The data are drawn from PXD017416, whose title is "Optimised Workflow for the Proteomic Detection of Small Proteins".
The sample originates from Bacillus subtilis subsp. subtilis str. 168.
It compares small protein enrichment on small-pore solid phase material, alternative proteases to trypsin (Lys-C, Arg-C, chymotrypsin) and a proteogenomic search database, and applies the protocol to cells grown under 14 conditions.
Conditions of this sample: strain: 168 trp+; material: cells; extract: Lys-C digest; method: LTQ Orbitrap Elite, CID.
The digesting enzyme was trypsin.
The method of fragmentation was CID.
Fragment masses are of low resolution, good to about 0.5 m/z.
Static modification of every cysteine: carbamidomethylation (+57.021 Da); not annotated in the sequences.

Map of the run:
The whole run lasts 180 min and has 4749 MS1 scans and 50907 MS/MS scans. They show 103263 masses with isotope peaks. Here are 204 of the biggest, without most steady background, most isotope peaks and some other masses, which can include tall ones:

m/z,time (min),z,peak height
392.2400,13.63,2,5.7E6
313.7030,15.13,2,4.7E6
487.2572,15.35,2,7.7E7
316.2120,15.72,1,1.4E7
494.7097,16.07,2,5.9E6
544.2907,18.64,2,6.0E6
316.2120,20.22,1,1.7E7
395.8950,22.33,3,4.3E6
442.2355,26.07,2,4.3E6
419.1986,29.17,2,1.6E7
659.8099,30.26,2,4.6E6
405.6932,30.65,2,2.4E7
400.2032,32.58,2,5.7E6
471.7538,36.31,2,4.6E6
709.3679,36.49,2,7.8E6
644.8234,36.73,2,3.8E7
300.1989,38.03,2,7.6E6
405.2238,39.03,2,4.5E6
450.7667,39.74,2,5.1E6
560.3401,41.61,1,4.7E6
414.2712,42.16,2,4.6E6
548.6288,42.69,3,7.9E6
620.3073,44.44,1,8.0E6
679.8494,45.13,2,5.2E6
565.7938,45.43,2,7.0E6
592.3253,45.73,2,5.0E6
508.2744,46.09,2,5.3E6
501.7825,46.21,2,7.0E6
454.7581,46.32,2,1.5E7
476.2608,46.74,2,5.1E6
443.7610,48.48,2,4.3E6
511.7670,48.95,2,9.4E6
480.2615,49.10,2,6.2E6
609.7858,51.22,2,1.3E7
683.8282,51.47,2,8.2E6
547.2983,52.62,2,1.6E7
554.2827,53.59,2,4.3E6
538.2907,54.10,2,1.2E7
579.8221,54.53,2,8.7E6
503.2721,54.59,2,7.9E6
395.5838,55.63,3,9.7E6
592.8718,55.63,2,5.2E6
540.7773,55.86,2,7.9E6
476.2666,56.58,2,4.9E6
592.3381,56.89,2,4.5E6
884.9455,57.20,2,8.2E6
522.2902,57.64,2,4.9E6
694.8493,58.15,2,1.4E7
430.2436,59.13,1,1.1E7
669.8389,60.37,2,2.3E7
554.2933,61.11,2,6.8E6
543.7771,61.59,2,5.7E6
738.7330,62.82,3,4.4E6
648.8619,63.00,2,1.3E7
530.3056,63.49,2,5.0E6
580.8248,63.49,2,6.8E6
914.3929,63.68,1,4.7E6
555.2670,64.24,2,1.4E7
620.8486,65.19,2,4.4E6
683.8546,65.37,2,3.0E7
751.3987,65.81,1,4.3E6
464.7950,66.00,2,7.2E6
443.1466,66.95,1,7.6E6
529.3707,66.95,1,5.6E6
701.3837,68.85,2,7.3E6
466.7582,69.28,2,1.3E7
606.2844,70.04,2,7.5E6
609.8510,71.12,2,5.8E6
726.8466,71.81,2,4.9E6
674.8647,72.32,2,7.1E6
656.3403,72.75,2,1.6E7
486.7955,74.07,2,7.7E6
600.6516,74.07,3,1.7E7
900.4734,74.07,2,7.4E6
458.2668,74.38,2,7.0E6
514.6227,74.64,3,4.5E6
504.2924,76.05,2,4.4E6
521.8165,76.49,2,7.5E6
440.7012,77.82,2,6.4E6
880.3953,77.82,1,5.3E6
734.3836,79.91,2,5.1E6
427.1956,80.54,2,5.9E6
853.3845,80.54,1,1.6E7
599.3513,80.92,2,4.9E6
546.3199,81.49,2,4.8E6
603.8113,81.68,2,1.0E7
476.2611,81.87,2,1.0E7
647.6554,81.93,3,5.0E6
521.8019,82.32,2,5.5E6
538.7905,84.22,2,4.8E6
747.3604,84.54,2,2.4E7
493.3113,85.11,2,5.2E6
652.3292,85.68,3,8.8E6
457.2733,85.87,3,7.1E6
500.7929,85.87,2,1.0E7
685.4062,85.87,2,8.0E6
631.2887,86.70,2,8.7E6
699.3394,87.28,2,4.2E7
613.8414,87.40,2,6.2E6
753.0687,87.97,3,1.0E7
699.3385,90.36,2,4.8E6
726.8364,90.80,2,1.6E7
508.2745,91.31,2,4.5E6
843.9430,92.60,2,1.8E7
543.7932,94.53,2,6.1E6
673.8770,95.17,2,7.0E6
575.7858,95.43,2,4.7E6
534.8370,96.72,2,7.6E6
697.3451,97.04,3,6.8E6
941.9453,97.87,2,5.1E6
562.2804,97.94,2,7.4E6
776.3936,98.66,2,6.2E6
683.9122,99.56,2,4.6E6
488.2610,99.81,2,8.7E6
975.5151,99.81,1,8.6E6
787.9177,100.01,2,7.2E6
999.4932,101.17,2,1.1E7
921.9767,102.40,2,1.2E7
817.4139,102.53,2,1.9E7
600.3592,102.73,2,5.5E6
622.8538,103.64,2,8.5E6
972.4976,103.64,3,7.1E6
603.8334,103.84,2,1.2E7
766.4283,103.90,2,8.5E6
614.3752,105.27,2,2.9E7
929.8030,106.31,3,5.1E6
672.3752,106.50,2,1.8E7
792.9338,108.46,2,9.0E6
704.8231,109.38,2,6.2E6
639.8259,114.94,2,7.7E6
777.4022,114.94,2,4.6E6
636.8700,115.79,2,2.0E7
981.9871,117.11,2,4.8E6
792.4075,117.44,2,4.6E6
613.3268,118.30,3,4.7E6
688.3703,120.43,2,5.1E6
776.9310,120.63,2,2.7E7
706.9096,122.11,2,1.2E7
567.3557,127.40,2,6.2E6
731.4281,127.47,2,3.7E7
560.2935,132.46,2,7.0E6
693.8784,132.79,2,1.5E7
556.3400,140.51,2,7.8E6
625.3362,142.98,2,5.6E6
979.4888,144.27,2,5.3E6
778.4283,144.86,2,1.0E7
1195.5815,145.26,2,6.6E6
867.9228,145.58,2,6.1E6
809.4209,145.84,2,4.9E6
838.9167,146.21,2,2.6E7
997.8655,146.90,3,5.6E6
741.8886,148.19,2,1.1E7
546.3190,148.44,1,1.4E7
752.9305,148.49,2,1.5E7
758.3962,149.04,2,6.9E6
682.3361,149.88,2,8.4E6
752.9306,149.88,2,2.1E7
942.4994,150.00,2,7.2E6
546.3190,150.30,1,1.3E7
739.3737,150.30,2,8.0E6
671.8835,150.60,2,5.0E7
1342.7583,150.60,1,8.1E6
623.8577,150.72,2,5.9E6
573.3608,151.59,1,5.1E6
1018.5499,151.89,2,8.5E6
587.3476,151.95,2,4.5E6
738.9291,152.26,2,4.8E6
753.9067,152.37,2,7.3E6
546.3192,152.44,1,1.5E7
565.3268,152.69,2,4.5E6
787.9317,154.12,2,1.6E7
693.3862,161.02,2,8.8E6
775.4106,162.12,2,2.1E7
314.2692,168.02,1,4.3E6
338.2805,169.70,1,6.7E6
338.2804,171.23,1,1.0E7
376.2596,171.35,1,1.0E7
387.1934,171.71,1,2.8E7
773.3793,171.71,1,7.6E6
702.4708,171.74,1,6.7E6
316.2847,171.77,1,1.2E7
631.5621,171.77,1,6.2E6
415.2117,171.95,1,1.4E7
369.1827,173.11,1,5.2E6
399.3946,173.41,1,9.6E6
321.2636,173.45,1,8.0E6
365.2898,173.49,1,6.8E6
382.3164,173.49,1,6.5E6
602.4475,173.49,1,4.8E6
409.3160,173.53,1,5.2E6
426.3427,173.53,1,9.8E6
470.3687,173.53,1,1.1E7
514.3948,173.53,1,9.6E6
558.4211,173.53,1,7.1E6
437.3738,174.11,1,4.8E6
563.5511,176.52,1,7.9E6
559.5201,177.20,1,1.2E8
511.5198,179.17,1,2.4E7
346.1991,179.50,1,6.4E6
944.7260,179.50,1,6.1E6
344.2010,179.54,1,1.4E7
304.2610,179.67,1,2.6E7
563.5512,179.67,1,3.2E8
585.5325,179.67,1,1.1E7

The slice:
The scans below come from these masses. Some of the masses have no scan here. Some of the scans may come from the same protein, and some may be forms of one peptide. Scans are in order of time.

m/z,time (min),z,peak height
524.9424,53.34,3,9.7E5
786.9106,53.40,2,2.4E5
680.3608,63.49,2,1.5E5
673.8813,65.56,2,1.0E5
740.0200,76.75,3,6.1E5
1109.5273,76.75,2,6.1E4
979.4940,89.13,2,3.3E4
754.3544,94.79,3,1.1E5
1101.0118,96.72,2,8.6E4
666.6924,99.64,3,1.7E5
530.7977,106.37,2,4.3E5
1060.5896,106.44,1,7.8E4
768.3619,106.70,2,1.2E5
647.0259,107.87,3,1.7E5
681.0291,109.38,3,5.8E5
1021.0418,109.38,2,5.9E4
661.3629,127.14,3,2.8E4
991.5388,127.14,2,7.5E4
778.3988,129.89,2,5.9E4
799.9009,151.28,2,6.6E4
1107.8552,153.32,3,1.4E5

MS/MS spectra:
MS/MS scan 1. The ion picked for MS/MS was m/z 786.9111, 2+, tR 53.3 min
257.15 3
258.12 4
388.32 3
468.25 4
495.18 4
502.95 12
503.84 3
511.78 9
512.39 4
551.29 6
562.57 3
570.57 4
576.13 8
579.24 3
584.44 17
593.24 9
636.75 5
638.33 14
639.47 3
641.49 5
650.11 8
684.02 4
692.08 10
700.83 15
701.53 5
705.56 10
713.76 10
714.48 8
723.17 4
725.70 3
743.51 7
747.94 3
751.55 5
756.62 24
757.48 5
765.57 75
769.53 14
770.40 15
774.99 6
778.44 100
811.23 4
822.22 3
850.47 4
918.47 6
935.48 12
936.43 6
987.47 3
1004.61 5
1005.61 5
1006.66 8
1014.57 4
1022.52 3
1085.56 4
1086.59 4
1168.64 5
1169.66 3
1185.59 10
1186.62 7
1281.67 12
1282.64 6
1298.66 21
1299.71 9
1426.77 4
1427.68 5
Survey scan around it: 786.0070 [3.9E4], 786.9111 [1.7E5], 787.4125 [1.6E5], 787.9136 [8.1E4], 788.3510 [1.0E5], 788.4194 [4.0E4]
Proposed sequence: (carb)-EQHERVLSYIQK
ID confidence: good, 90%
Fragment ions: 1298.66 b10 | 584.44 b9-18(2+) | 700.83 y11(2+) | 638.33 y5 | 935.48 b7 | 1281.67 b10-17 | 502.95 b8-18(2+) | 692.08 y11-18(2+) | 1185.59 b9 | 1299.71 b10 iso1 | 593.24 b9(2+) | 511.78 b8(2+) | 650.11 b10(2+) | 1006.66 y8 | 1186.62 b9 iso1 | 1282.64 b10-17 iso1 | 936.43 b7 iso1 | 551.29 y4 | 918.47 b7-17 | 1004.61 b8-18 | 751.55 y6 | 1168.64 b9-17 | 1427.68 b11 iso1 | 1426.77 b11 | 258.12 y2-17 | 850.47 y7 | 1022.52 b8 | 257.15 y2-18 | 388.32 y3 | 639.47 y5 iso1 | 1169.66 b9-17 iso1

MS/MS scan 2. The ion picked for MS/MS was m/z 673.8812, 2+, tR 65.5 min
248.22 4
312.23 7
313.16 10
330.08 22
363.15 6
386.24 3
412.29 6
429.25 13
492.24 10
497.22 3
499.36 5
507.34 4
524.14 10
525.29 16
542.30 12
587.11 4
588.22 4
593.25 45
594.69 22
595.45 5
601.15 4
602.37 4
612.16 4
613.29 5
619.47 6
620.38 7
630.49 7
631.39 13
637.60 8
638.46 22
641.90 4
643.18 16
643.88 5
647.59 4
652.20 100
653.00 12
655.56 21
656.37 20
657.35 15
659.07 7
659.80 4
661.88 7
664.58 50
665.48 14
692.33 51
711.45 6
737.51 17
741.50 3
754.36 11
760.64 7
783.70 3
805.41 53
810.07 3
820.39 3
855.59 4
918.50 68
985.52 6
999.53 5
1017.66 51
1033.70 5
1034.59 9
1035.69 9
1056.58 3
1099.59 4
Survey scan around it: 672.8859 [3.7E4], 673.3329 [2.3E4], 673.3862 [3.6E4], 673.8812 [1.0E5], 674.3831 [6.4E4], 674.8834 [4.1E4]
Proposed sequence: TGK(carb)VLLVTEDTK
ID confidence: good, 90%
Fragment ions: 918.50 y8 | 805.41 y7 | 692.33 y6 | 1017.66 y9 | 664.58 p-18(2+) | 593.25 y5 | 330.08 b3 | 594.69 y10(2+) | 638.46 b6-17 | 737.51 b7-17 | 525.29 b5-17 | 429.25 b4 | 542.30 b5 | 754.36 b7 | 313.16 b3-17 | 492.24 y4 | 312.23 b3-18 | 412.29 b4-17 | 363.15 y3 | 999.53 y9-18 | 248.22 y2 | 855.59 b8 | 1099.59 b10

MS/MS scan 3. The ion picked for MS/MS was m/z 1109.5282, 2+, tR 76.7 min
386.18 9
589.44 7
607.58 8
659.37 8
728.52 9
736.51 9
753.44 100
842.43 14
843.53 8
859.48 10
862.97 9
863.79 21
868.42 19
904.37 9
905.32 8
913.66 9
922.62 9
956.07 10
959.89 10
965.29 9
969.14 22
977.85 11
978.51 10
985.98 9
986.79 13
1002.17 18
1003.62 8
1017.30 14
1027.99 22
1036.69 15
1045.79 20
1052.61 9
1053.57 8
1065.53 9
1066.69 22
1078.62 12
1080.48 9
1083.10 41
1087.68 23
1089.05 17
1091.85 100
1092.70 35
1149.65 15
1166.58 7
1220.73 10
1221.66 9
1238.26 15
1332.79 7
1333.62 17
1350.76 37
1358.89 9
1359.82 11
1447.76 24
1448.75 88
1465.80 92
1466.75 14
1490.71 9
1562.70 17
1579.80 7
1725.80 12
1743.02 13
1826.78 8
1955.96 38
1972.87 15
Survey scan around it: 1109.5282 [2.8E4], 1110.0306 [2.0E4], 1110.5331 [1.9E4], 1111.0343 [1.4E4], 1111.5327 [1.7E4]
Proposed sequence: QSGLGREMGSYALDNYTEVK
ID confidence: firm, 99%
Fragment ions: 753.44 y6 | 1465.80 b14 | 1448.75 b14-17 | 1955.96 b18-17 | 1350.76 b13 | 1447.76 b14-18 | 1045.79 y19(2+) | 868.42 y7 | 1002.17 y18(2+) | 1562.70 b15-17 | 1333.62 b13-17 | 1149.65 b11-17 | 1972.87 b18 | 1036.69 b19(2+) or y19-18(2+) | 842.43 b8-17 | 1466.75 b14 iso1 | 1743.02 b16 | 1725.80 b16-17 | 1359.82 y12 | 1220.73 b12-17 | 859.48 b8 | 1221.66 b12-17 iso1 | 1490.71 y13 | 386.18 b4 | 1052.61 y9 | 728.52 b7 | 922.62 b17(2+) | 1003.62 b10 | 843.53 b8-17 iso1 | 1053.57 y9 iso1 | 1826.78 b17-17 | 1579.80 b15 | 1166.58 b11 | 1332.79 b13-18

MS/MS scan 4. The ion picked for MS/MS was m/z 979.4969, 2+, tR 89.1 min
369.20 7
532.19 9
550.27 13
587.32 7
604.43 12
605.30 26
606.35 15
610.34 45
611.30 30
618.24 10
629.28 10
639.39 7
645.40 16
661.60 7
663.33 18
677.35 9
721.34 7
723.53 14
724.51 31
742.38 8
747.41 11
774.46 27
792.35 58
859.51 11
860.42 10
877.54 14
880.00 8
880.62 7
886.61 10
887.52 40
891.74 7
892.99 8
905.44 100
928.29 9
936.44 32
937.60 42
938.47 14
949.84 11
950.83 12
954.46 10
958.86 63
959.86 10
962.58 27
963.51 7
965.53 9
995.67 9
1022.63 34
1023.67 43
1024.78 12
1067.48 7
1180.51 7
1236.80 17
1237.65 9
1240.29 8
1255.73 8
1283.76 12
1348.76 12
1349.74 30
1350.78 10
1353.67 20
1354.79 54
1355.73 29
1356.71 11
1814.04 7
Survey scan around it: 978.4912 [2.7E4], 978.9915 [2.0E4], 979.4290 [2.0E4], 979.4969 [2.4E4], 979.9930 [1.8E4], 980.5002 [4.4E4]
Proposed sequence: RLAGPDIPAMPYAPTMEK
ID confidence: good, 90%
Fragment ions: 610.34 b6 | 1022.63 b10 | 936.44 y8 | 605.30 y5 | 1353.67 b13 | 723.53 b7 or y13-18(2+) | 1348.76 y12 | 618.24 y11(2+) | 677.35 b13(2+) | 587.32 y5-18 | 1067.48 y9

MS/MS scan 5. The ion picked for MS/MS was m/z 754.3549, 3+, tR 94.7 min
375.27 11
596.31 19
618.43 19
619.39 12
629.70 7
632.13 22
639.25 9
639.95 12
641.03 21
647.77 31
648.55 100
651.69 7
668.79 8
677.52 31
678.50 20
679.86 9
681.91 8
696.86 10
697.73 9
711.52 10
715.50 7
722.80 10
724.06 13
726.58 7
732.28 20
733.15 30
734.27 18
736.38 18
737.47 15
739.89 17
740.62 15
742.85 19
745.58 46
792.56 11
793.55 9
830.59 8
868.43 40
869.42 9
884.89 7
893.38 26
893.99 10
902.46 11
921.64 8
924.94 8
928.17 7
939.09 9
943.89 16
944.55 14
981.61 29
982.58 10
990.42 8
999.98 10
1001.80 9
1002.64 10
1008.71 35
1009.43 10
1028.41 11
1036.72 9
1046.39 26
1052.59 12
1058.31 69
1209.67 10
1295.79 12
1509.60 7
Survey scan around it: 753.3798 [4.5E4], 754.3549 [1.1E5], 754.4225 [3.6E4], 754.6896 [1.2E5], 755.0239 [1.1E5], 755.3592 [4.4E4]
Compared with scan 3, this peptide measures about 43.00 Da heavier. Recurring here: that scan's y7 and y9. Shifted by that mass, divided by the ion's charge: scan 3's b8 to 902.46, b10 to 1046.39, b11 to 1209.67, b17(2+) to 943.89.
Proposed sequence: (carb)-QSGLGREMGSYALDNYTEVK
ID confidence: fair, 80%
Next best: none of these [speculative, 20%]
Fragment ions: 1058.31 b19(2+) | 745.58 y13(2+) | 868.43 y7 | 1008.71 b18(2+) | 981.61 y8 | 893.38 b16(2+) | 1046.39 b10 | 641.03 b12(2+) | 596.31 b11-18(2+) | 736.38 y6-17 | 943.89 b17(2+) | 1052.59 y9 | 902.46 b8 | 375.27 y3 | 1209.67 b11 | 982.58 y8 iso1 | 639.25 y5 | 869.42 y7 iso1 | 668.79 y18(3+) | 651.69 y11(2+)

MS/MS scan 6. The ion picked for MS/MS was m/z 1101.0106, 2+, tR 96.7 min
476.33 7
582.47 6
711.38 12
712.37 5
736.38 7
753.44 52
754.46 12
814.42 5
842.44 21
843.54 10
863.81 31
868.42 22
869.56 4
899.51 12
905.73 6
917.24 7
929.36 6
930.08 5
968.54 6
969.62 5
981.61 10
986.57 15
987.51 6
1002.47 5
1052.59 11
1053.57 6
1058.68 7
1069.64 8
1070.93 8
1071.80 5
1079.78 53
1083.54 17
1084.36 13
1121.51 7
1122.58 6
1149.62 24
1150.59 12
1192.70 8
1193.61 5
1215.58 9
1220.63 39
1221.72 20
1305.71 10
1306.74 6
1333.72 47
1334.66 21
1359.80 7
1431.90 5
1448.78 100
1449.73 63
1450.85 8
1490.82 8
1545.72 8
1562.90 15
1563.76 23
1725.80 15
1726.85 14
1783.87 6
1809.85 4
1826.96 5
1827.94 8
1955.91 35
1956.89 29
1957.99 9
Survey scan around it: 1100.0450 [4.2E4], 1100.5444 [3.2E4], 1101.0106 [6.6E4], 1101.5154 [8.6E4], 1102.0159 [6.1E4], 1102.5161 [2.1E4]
Compared with scan 3, this peptide measures about 17.04 Da lighter. The peaks in common include that scan's y6, y7, y9, y12 and y13. Shifted by that mass: scan 3's b7 to 711.38, b8 to 842.44, b10 to 986.57, b11 to 1149.62, b13 to 1333.72.
Proposed sequence: (pyro)-QSGLGREMGSYALDNYTEVK
ID confidence: firm, 99%
Fragment ions: 1448.78 b14 | 1449.73 b14 iso1 | 753.44 y6 | 1333.72 b13 | 1220.63 b12 | 1955.91 b18 | 863.81 b16(2+) | 1956.89 b18 iso1 | 1149.62 b11 | 868.42 y7 | 842.44 b8 | 1334.66 b13 iso1 | 1221.72 b12 iso1 | 986.57 b10 | 1562.90 b15 | 1725.80 b16 | 1726.85 b16 iso1 | 899.51 b9 | 754.46 y6 iso1 | 711.38 b7 | 1150.59 b11 iso1 | 1052.59 y9 | 981.61 y8 | 1305.71 a13 | 843.54 b8 iso1 | 1215.58 y10 | 1545.72 b15-17 | 1490.82 y13 | 1192.70 a12 | 1121.51 a11 | 917.24 y16(2+) | 1359.80 y12 | 736.38 y6-17 | 476.33 y4 | 987.51 b10 iso1 | 968.54 b10-18 | 1053.57 y9 iso1 | 582.47 b6 | 814.42 a8 | 712.37 b7 iso1 | 1826.96 b17 | 869.56 y7 iso1 | 1809.85 b17-17

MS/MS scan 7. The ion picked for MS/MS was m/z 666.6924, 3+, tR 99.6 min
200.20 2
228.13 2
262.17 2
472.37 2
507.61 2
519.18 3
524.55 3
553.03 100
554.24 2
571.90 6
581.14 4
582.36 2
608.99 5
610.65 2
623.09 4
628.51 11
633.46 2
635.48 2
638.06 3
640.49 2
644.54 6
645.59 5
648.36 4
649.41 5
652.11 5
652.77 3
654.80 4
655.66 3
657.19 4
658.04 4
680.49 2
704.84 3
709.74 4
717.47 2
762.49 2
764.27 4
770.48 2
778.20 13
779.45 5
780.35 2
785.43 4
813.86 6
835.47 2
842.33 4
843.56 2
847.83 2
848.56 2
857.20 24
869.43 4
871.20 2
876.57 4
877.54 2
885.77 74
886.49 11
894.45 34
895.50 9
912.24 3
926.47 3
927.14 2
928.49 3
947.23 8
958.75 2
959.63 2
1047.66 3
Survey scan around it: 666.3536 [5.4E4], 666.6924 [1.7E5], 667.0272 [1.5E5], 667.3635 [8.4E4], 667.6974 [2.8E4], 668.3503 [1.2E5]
Proposed sequence: DGISAHVVDLRTVYPLDK
ID confidence: firm, 99%
Fragment ions: 553.03 y9(2+) | 894.45 b9 | 857.20 y15(2+) | 778.20 y13(2+) | 628.51 y17(3+) | 895.50 b9 iso1 | 779.45 b8 | 581.14 b6 | 926.47 b17(2+) | 610.65 y10(2+) | 835.47 y7 | 680.49 b7 | 262.17 y2 | 780.35 b8 iso1

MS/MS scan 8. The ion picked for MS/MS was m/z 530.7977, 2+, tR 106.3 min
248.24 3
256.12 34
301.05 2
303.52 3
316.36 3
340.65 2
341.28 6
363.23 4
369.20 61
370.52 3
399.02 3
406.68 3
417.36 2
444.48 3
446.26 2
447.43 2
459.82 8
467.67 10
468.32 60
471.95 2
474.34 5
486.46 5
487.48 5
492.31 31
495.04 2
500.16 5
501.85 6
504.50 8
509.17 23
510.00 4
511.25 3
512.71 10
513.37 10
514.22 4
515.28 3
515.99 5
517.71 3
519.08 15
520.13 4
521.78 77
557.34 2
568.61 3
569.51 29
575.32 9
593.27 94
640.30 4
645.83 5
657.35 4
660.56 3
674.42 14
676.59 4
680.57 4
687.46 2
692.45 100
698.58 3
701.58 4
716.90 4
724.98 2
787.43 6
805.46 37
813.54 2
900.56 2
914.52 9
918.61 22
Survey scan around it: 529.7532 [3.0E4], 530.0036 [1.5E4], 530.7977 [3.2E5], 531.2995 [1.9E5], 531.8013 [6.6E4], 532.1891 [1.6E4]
Relative to scan 2, this peptide measures about 286.17 Da lighter. Shared peaks include scan 2's y2, y3, y4, y5, y6, y7 and y8. Moved by the same mass: that scan's b5 to 256.12 (b2 here), b7 to 468.32 (b4 here), b8 to 569.51 (b5 here), b10 to 813.54 (b7 here).
Proposed sequence: (carb)-VLLVTEDTK
ID confidence: good, 90%
Fragment ions: 692.45 y6 | 593.27 y5 | 521.78 p-18(2+) | 369.20 b3 | 468.32 b4 | 805.46 y7 | 256.12 b2 | 492.31 y4 | 569.51 b5 | 918.61 y8 | 674.42 y6-18 | 914.52 b8 | 575.32 y5-18 | 459.82 y8(2+) | 787.43 y7-18 | 341.28 a3 | 474.34 y4-18 | 363.23 y3 | 680.57 b6-18 | 698.58 b6 | 248.24 y2 | 900.56 y8-18 | 813.54 b7

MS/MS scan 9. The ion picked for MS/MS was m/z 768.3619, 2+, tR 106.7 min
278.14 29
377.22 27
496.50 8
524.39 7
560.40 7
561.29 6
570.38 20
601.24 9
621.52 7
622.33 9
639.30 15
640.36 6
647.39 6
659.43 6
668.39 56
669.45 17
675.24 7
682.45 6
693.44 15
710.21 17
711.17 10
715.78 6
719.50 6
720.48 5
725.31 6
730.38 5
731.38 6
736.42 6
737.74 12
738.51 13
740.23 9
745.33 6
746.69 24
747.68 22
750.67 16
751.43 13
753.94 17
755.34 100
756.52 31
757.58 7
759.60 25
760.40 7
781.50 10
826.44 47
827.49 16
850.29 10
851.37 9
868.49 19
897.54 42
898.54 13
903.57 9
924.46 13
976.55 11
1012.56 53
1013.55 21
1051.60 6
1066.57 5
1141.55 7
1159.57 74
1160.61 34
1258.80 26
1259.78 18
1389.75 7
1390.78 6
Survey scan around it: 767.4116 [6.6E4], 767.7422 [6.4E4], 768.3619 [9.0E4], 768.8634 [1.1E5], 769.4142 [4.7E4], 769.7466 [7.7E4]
Proposed sequence: YNVFDAASPFGGYK
ID confidence: firm, 99%
Fragment ions: 755.34 y7 | 1159.57 y11 | 668.39 y6 | 1012.56 y10 | 826.44 y8 | 897.54 y9 | 1160.61 y11 iso1 | 756.52 y7 iso1 | 278.14 b2 | 377.22 b3 | 759.60 p-18(2+) | 1013.55 y10 iso1 | 868.49 b8 | 710.21 b6 | 669.45 y6 iso1 | 827.49 y8 iso1 | 639.30 b5 | 693.44 b6-17 | 898.54 y9 iso1 | 781.50 b7 | 711.17 b6 iso1 | 622.33 b5-17 | 524.39 b4 | 1389.75 b13 | 682.45 a6 | 1390.78 b13 iso1 | 640.36 b5 iso1

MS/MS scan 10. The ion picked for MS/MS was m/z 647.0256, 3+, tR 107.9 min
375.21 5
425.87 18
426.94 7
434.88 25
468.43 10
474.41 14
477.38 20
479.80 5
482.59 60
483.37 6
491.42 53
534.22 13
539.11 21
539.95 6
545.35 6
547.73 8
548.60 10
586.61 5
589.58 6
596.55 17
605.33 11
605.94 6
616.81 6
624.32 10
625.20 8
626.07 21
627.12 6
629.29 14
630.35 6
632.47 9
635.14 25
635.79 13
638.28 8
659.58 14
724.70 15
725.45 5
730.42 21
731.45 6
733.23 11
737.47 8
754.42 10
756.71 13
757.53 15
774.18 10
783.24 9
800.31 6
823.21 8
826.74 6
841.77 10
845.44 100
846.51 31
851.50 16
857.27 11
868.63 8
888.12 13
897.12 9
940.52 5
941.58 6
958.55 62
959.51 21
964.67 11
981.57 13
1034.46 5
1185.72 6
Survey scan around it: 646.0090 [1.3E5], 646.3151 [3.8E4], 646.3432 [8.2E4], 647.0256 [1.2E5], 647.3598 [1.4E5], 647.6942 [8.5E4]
Proposed sequence: QENRLLNIIDANAVLDK
ID confidence: firm, 99%
Fragment ions: 845.44 y8 | 958.55 y9 | 491.42 b8(2+) | 846.51 y8 iso1 | 434.88 b7(2+) | 730.42 y7 | 959.51 y9 iso1 | 596.55 b10-18(2+) | 851.50 b7-17 | 474.41 y4 | 888.12 b16-18(2+) | 981.57 b8 | 605.33 b10(2+) | 754.42 b6 | 774.18 b14-18(2+) | 841.77 y15(2+) | 624.32 b5-17 | 897.12 b16(2+) or y16-18(2+) | 783.24 b14(2+) | 868.63 b7 | 737.47 b6-17 | 1185.72 y11 | 731.45 y7 iso1 | 545.35 y5 | 479.80 y9(2+) | 375.21 y3 | 940.52 y9-18

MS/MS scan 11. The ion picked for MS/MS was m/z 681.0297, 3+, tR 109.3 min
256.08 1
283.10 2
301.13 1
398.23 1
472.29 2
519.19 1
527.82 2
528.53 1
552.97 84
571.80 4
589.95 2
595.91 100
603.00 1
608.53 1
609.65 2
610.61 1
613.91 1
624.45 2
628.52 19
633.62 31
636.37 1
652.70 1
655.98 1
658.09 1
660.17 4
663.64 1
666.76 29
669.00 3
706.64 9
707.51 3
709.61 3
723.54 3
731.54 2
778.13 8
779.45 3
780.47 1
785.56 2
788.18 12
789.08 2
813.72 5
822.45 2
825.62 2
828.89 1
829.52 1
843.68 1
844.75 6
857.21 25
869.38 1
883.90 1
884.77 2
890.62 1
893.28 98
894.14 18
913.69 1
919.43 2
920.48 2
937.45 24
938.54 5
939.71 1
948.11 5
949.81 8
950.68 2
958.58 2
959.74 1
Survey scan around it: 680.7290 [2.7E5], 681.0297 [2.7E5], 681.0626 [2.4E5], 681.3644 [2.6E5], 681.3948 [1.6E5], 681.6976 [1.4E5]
Relative to scan 7, the neutral mass is about 43.01 Da heavier. The peaks in common include scan 7's y9(2+), y13(2+), y15(2+) and y17(3+). Moved by the same mass, divided by the ion's charge: that scan's b7 to 723.54, b9 to 937.45, b17(2+) to 948.11.
Proposed sequence: (carb)-DGISAHVVDLRTVYPLDK
ID confidence: fair, 80%
Next best: none of these [speculative, 20%]
Fragment ions: 552.97 y9(2+) | 857.21 y15(2+) | 937.45 b9 | 628.52 y17(3+) | 778.13 y13(2+) | 938.54 b9 iso1 | 948.11 b17(2+) | 813.72 y14(2+) | 660.17 y11(2+) | 571.80 y15(3+) | 723.54 b7 | 709.61 y12(2+) | 472.29 y4 | 919.43 b9-18 | 785.56 b14(2+)

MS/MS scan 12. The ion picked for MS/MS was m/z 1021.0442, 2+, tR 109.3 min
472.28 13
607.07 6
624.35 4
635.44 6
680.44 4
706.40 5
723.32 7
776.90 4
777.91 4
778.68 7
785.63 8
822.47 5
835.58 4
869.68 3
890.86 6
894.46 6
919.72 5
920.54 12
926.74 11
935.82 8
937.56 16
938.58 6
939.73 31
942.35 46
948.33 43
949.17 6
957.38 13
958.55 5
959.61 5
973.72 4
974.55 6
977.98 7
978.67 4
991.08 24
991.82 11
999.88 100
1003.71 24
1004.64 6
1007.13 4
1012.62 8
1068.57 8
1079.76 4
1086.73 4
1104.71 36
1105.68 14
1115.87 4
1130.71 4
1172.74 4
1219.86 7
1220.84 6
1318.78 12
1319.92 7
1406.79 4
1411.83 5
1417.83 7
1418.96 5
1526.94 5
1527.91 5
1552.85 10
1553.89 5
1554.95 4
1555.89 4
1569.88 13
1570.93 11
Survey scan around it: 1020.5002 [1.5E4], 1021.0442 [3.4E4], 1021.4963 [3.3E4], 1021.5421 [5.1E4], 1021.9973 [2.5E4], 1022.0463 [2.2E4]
Compared with scan 7, the neutral mass is about 43.02 Da heavier. The peaks in common include scan 7's y7. Moved by the same mass, divided by the ion's charge: that scan's b6 to 624.35, b7 to 723.32, b8 to 822.47, b9 to 937.56, b17(2+) to 948.33.
Proposed sequence: (carb)-DGISAHVVDLRTVYPLDK
ID confidence: fair, 75%
Next best: none of these [speculative, 25%]
Fragment ions: 942.35 y17(2+) | 948.33 b17(2+) | 1104.71 y9 | 937.56 b9 | 1105.68 y9 iso1 | 472.28 y4 | 1569.88 b14 | 1318.78 y11 | 1570.93 b14 iso1 | 991.82 y8 | 1552.85 b14-17 | 1417.83 y12 | 1319.92 y11 iso1 | 1219.86 y10 | 723.32 b7 | 938.58 b9 iso1 | 1220.84 y10 iso1 | 635.44 y5 | 974.55 y8-17 | 1553.89 b14-17 iso1 | 1418.96 y12 iso1 | 822.47 b8 | 624.35 b6 | 835.58 y7 | 1086.73 y9-18 | 973.72 y8-18 | 1406.79 b13

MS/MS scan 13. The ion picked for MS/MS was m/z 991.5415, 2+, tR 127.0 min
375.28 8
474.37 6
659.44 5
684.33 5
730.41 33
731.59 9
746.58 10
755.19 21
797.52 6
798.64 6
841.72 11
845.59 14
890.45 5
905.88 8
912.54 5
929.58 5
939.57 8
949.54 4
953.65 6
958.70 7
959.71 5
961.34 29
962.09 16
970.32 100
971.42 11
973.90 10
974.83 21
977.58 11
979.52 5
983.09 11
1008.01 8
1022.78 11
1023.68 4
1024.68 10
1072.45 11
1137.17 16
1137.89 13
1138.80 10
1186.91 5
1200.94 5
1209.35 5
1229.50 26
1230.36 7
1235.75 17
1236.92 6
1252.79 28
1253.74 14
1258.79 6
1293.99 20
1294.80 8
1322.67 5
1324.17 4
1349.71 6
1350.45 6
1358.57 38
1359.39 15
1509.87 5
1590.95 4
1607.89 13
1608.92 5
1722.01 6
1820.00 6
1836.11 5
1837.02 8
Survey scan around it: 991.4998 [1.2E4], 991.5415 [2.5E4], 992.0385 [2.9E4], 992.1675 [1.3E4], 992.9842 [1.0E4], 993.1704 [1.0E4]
Compared with scan 10, the neutral mass is about 43.01 Da heavier. The peaks in common include that scan's y3, y4, y7, y8, y9 and y15(2+). Moved by the same mass: scan 10's b6 to 797.52, b8 to 1024.68.
Proposed sequence: (carb)-QENRLLNIIDANAVLDK
ID confidence: good, 85%
Next best: none of these [speculative, 15%]
Fragment ions: 730.41 y7 | 1252.79 b10 | 755.19 b13(2+) | 1235.75 b10-17 | 845.59 y8 | 1253.74 b10 iso1 | 1137.89 b9 | 1607.89 b14 | 841.72 y15(2+) | 1024.68 b8 | 1138.80 b9 iso1 | 731.59 y7 iso1 | 375.28 y3 | 958.70 y9 | 474.37 y4 | 1236.92 b10-17 iso1 | 797.52 b6 | 1608.92 b14 iso1 | 659.44 y6 | 959.71 y9 iso1 | 684.33 b5 | 1836.11 b16 | 1590.95 b14-17

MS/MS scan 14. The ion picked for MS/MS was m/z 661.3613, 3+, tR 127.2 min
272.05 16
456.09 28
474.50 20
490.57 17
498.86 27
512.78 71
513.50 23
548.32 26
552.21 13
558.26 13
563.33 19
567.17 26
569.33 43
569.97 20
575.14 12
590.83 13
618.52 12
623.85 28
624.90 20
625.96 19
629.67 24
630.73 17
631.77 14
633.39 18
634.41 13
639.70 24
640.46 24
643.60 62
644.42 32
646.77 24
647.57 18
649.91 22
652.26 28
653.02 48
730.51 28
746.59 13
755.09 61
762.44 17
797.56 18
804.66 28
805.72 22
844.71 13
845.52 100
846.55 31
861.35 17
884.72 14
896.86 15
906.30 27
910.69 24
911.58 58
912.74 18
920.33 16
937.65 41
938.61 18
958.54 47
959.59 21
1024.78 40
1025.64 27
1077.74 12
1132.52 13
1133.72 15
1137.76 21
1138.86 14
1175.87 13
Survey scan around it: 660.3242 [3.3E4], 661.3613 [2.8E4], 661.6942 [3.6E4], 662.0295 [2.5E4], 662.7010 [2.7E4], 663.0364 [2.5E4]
Same neutral mass as scan 13, in a different charge state and at about the same time. The peaks in common include scan 13's b6, b8, b9, b13(2+), y4, y7, y8 and y9.
Proposed sequence: (carb)-QENRLLNIIDANAVLDK
ID confidence: good, 85%
Next best: none of these [speculative, 15%]
Fragment ions: 845.52 y8 | 512.78 b8(2+) | 755.09 b13(2+) | 911.58 b7 | 958.54 y9 | 569.33 b9(2+) | 1024.78 b8 | 846.55 y8 iso1 | 730.51 y7 | 804.66 b14(2+) | 906.30 y16(2+) | 1025.64 b8 iso1 | 649.91 y12(2+) | 1137.76 b9 | 959.59 y9 iso1 | 474.50 y4 | 912.74 b7 iso1 | 797.56 b6 | 861.35 b15(2+) | 1138.86 b9 iso1

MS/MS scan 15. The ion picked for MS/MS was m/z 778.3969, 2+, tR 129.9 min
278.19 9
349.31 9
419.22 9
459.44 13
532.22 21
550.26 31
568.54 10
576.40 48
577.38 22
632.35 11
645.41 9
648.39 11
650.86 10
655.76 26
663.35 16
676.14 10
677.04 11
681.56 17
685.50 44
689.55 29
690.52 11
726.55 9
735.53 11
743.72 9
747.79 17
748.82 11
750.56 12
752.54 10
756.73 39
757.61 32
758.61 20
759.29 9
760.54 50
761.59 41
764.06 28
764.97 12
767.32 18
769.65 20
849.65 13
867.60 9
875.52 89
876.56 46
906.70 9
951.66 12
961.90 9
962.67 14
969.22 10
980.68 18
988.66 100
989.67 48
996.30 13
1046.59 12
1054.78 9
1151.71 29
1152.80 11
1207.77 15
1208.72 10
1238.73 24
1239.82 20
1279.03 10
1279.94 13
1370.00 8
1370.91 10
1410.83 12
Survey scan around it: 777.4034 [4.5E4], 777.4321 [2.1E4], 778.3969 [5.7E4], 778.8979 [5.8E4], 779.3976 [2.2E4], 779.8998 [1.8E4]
Proposed sequence: SVMSYIDAINLAMK
ID confidence: firm, 99%
Fragment ions: 988.66 y9 | 875.52 y8 | 760.54 y7 | 576.40 y5 | 989.67 y9 iso1 | 876.56 y8 iso1 | 685.50 y12(2+) | 550.26 b5-18 | 689.55 y6 | 1151.71 y10 | 1238.73 y11 | 577.38 y5 iso1 | 1239.82 y11 iso1 | 769.65 p-18(2+) | 980.68 b9 | 681.56 b6 | 663.35 b6-18 | 1207.77 b11 | 1152.80 y10 iso1 | 690.52 y6 iso1 | 1208.72 b11 iso1 | 867.60 b8 | 278.19 y2 | 349.31 y3

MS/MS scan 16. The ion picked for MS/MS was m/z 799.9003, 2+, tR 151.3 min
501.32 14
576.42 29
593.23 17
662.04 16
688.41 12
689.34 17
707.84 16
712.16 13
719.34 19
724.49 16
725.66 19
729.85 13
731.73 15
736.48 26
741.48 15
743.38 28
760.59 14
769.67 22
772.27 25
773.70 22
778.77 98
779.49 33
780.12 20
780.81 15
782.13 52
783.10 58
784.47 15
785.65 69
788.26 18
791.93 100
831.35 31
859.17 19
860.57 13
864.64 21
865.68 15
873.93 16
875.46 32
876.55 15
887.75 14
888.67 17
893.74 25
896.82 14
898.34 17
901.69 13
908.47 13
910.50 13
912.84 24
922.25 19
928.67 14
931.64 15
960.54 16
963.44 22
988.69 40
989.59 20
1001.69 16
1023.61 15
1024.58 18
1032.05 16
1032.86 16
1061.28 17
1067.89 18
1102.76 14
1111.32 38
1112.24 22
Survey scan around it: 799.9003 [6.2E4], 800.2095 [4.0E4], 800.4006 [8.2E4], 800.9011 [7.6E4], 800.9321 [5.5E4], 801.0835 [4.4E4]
Proposed sequence: (carb)-SVMSYIDAINLAMK
ID confidence: speculative, 35%
Next best: none of these [fair, 65%]
Fragment ions: 988.69 y9 | 875.46 y8 | 576.42 y5 | 989.59 y9 iso1 | 593.23 b5-18 | 689.34 y6 | 724.49 b6 | 1023.61 b9 | 876.55 y8 iso1 | 760.59 y7 | 910.50 b8

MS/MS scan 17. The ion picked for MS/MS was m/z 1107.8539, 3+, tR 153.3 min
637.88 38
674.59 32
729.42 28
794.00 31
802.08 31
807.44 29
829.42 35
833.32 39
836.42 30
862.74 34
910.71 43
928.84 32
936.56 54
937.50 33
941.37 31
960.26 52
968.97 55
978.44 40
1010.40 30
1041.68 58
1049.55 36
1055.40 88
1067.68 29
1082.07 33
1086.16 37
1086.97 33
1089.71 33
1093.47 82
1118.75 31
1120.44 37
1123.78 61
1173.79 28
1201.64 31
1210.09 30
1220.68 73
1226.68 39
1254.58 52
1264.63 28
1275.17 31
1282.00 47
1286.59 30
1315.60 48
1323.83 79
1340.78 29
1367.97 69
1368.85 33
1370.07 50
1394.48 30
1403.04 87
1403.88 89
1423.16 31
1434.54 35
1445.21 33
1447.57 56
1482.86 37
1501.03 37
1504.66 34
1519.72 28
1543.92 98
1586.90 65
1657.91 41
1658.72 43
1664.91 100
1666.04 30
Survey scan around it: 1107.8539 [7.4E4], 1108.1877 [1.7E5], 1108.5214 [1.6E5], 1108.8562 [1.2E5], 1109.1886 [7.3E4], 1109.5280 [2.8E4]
Proposed sequence: (carb)-AVTGGSCPFEAGYFVAPTVFANVEDEMTIAK
ID confidence: fair, 70%
Next best: none of these [speculative, 30%]
Fragment ions: 1664.91 y15 | 1403.88 y25(2+) | 1323.83 y24(2+) | 1220.68 y11 | 1586.90 b15 | 1447.57 y26(2+) | 936.56 y8 | 1658.72 b16 iso1 | 1657.91 b16 | 833.32 y15(2+) | 1049.55 b10 | 829.42 b16(2+) | 1504.66 y28(2+) | 937.50 y8 iso1 | 928.84 b18(2+) | 1275.17 y23(2+) | 794.00 b15(2+) | 1201.64 y22(2+) | 1666.04 y15 iso1 | 1340.78 b13 | 807.44 y7

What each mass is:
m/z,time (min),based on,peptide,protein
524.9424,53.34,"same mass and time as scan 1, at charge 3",(carb)-EQHERVLSYIQK,dhaS
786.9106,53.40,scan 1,(carb)-EQHERVLSYIQK,dhaS
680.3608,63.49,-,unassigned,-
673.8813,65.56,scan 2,TGK(carb)VLLVTEDTK,bfmBAB
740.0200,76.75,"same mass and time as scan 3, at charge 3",QSGLGREMGSYALDNYTEVK,dhaS
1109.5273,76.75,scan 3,QSGLGREMGSYALDNYTEVK,dhaS
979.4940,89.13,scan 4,RLAGPDIPAMPYAPTMEK,bfmBAB
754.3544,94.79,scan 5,(carb)-QSGLGREMGSYALDNYTEVK (uncertain),"dhaS, if the peptide is right"
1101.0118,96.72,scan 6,(pyro)-QSGLGREMGSYALDNYTEVK,dhaS
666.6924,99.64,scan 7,DGISAHVVDLRTVYPLDK,bfmBAB
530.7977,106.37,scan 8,(carb)-VLLVTEDTK,bfmBAB
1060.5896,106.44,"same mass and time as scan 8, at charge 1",(carb)-VLLVTEDTK,bfmBAB
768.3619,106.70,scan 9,YNVFDAASPFGGYK,dhaS
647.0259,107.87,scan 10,QENRLLNIIDANAVLDK,cheW
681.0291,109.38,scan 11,(carb)-DGISAHVVDLRTVYPLDK (uncertain),"bfmBAB, if the peptide is right"
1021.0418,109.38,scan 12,(carb)-DGISAHVVDLRTVYPLDK (uncertain),"bfmBAB, if the peptide is right"
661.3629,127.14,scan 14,(carb)-QENRLLNIIDANAVLDK,cheW
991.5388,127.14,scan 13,(carb)-QENRLLNIIDANAVLDK,cheW
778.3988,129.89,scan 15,SVMSYIDAINLAMK,bfmBAB
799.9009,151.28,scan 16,(carb)-SVMSYIDAINLAMK (only a guess),"bfmBAB, if the peptide is right"
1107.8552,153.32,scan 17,(carb)-AVTGGSCPFEAGYFVAPTVFANVEDEMTIAK (uncertain),"dhaS, if the peptide is right"

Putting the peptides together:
- Scans 1, 3, 6 and 9: 3 peptides of Putative aldehyde dehydrogenase DhaS (dhaS, O34660). These scans cover residues 346-357 and 454-487 of its 495 residues. Scans 5 and 17 may belong here too.
- Scans 2, 4, 7, 8 and 15: 5 peptides of 2-oxoisovalerate dehydrogenase subunit beta (bfmBAB, P37941). These scans cover residues 2-15, 227-244, 254-265 and 291-308 of its 327 residues. Scans 11, 12 and 16 may belong here too.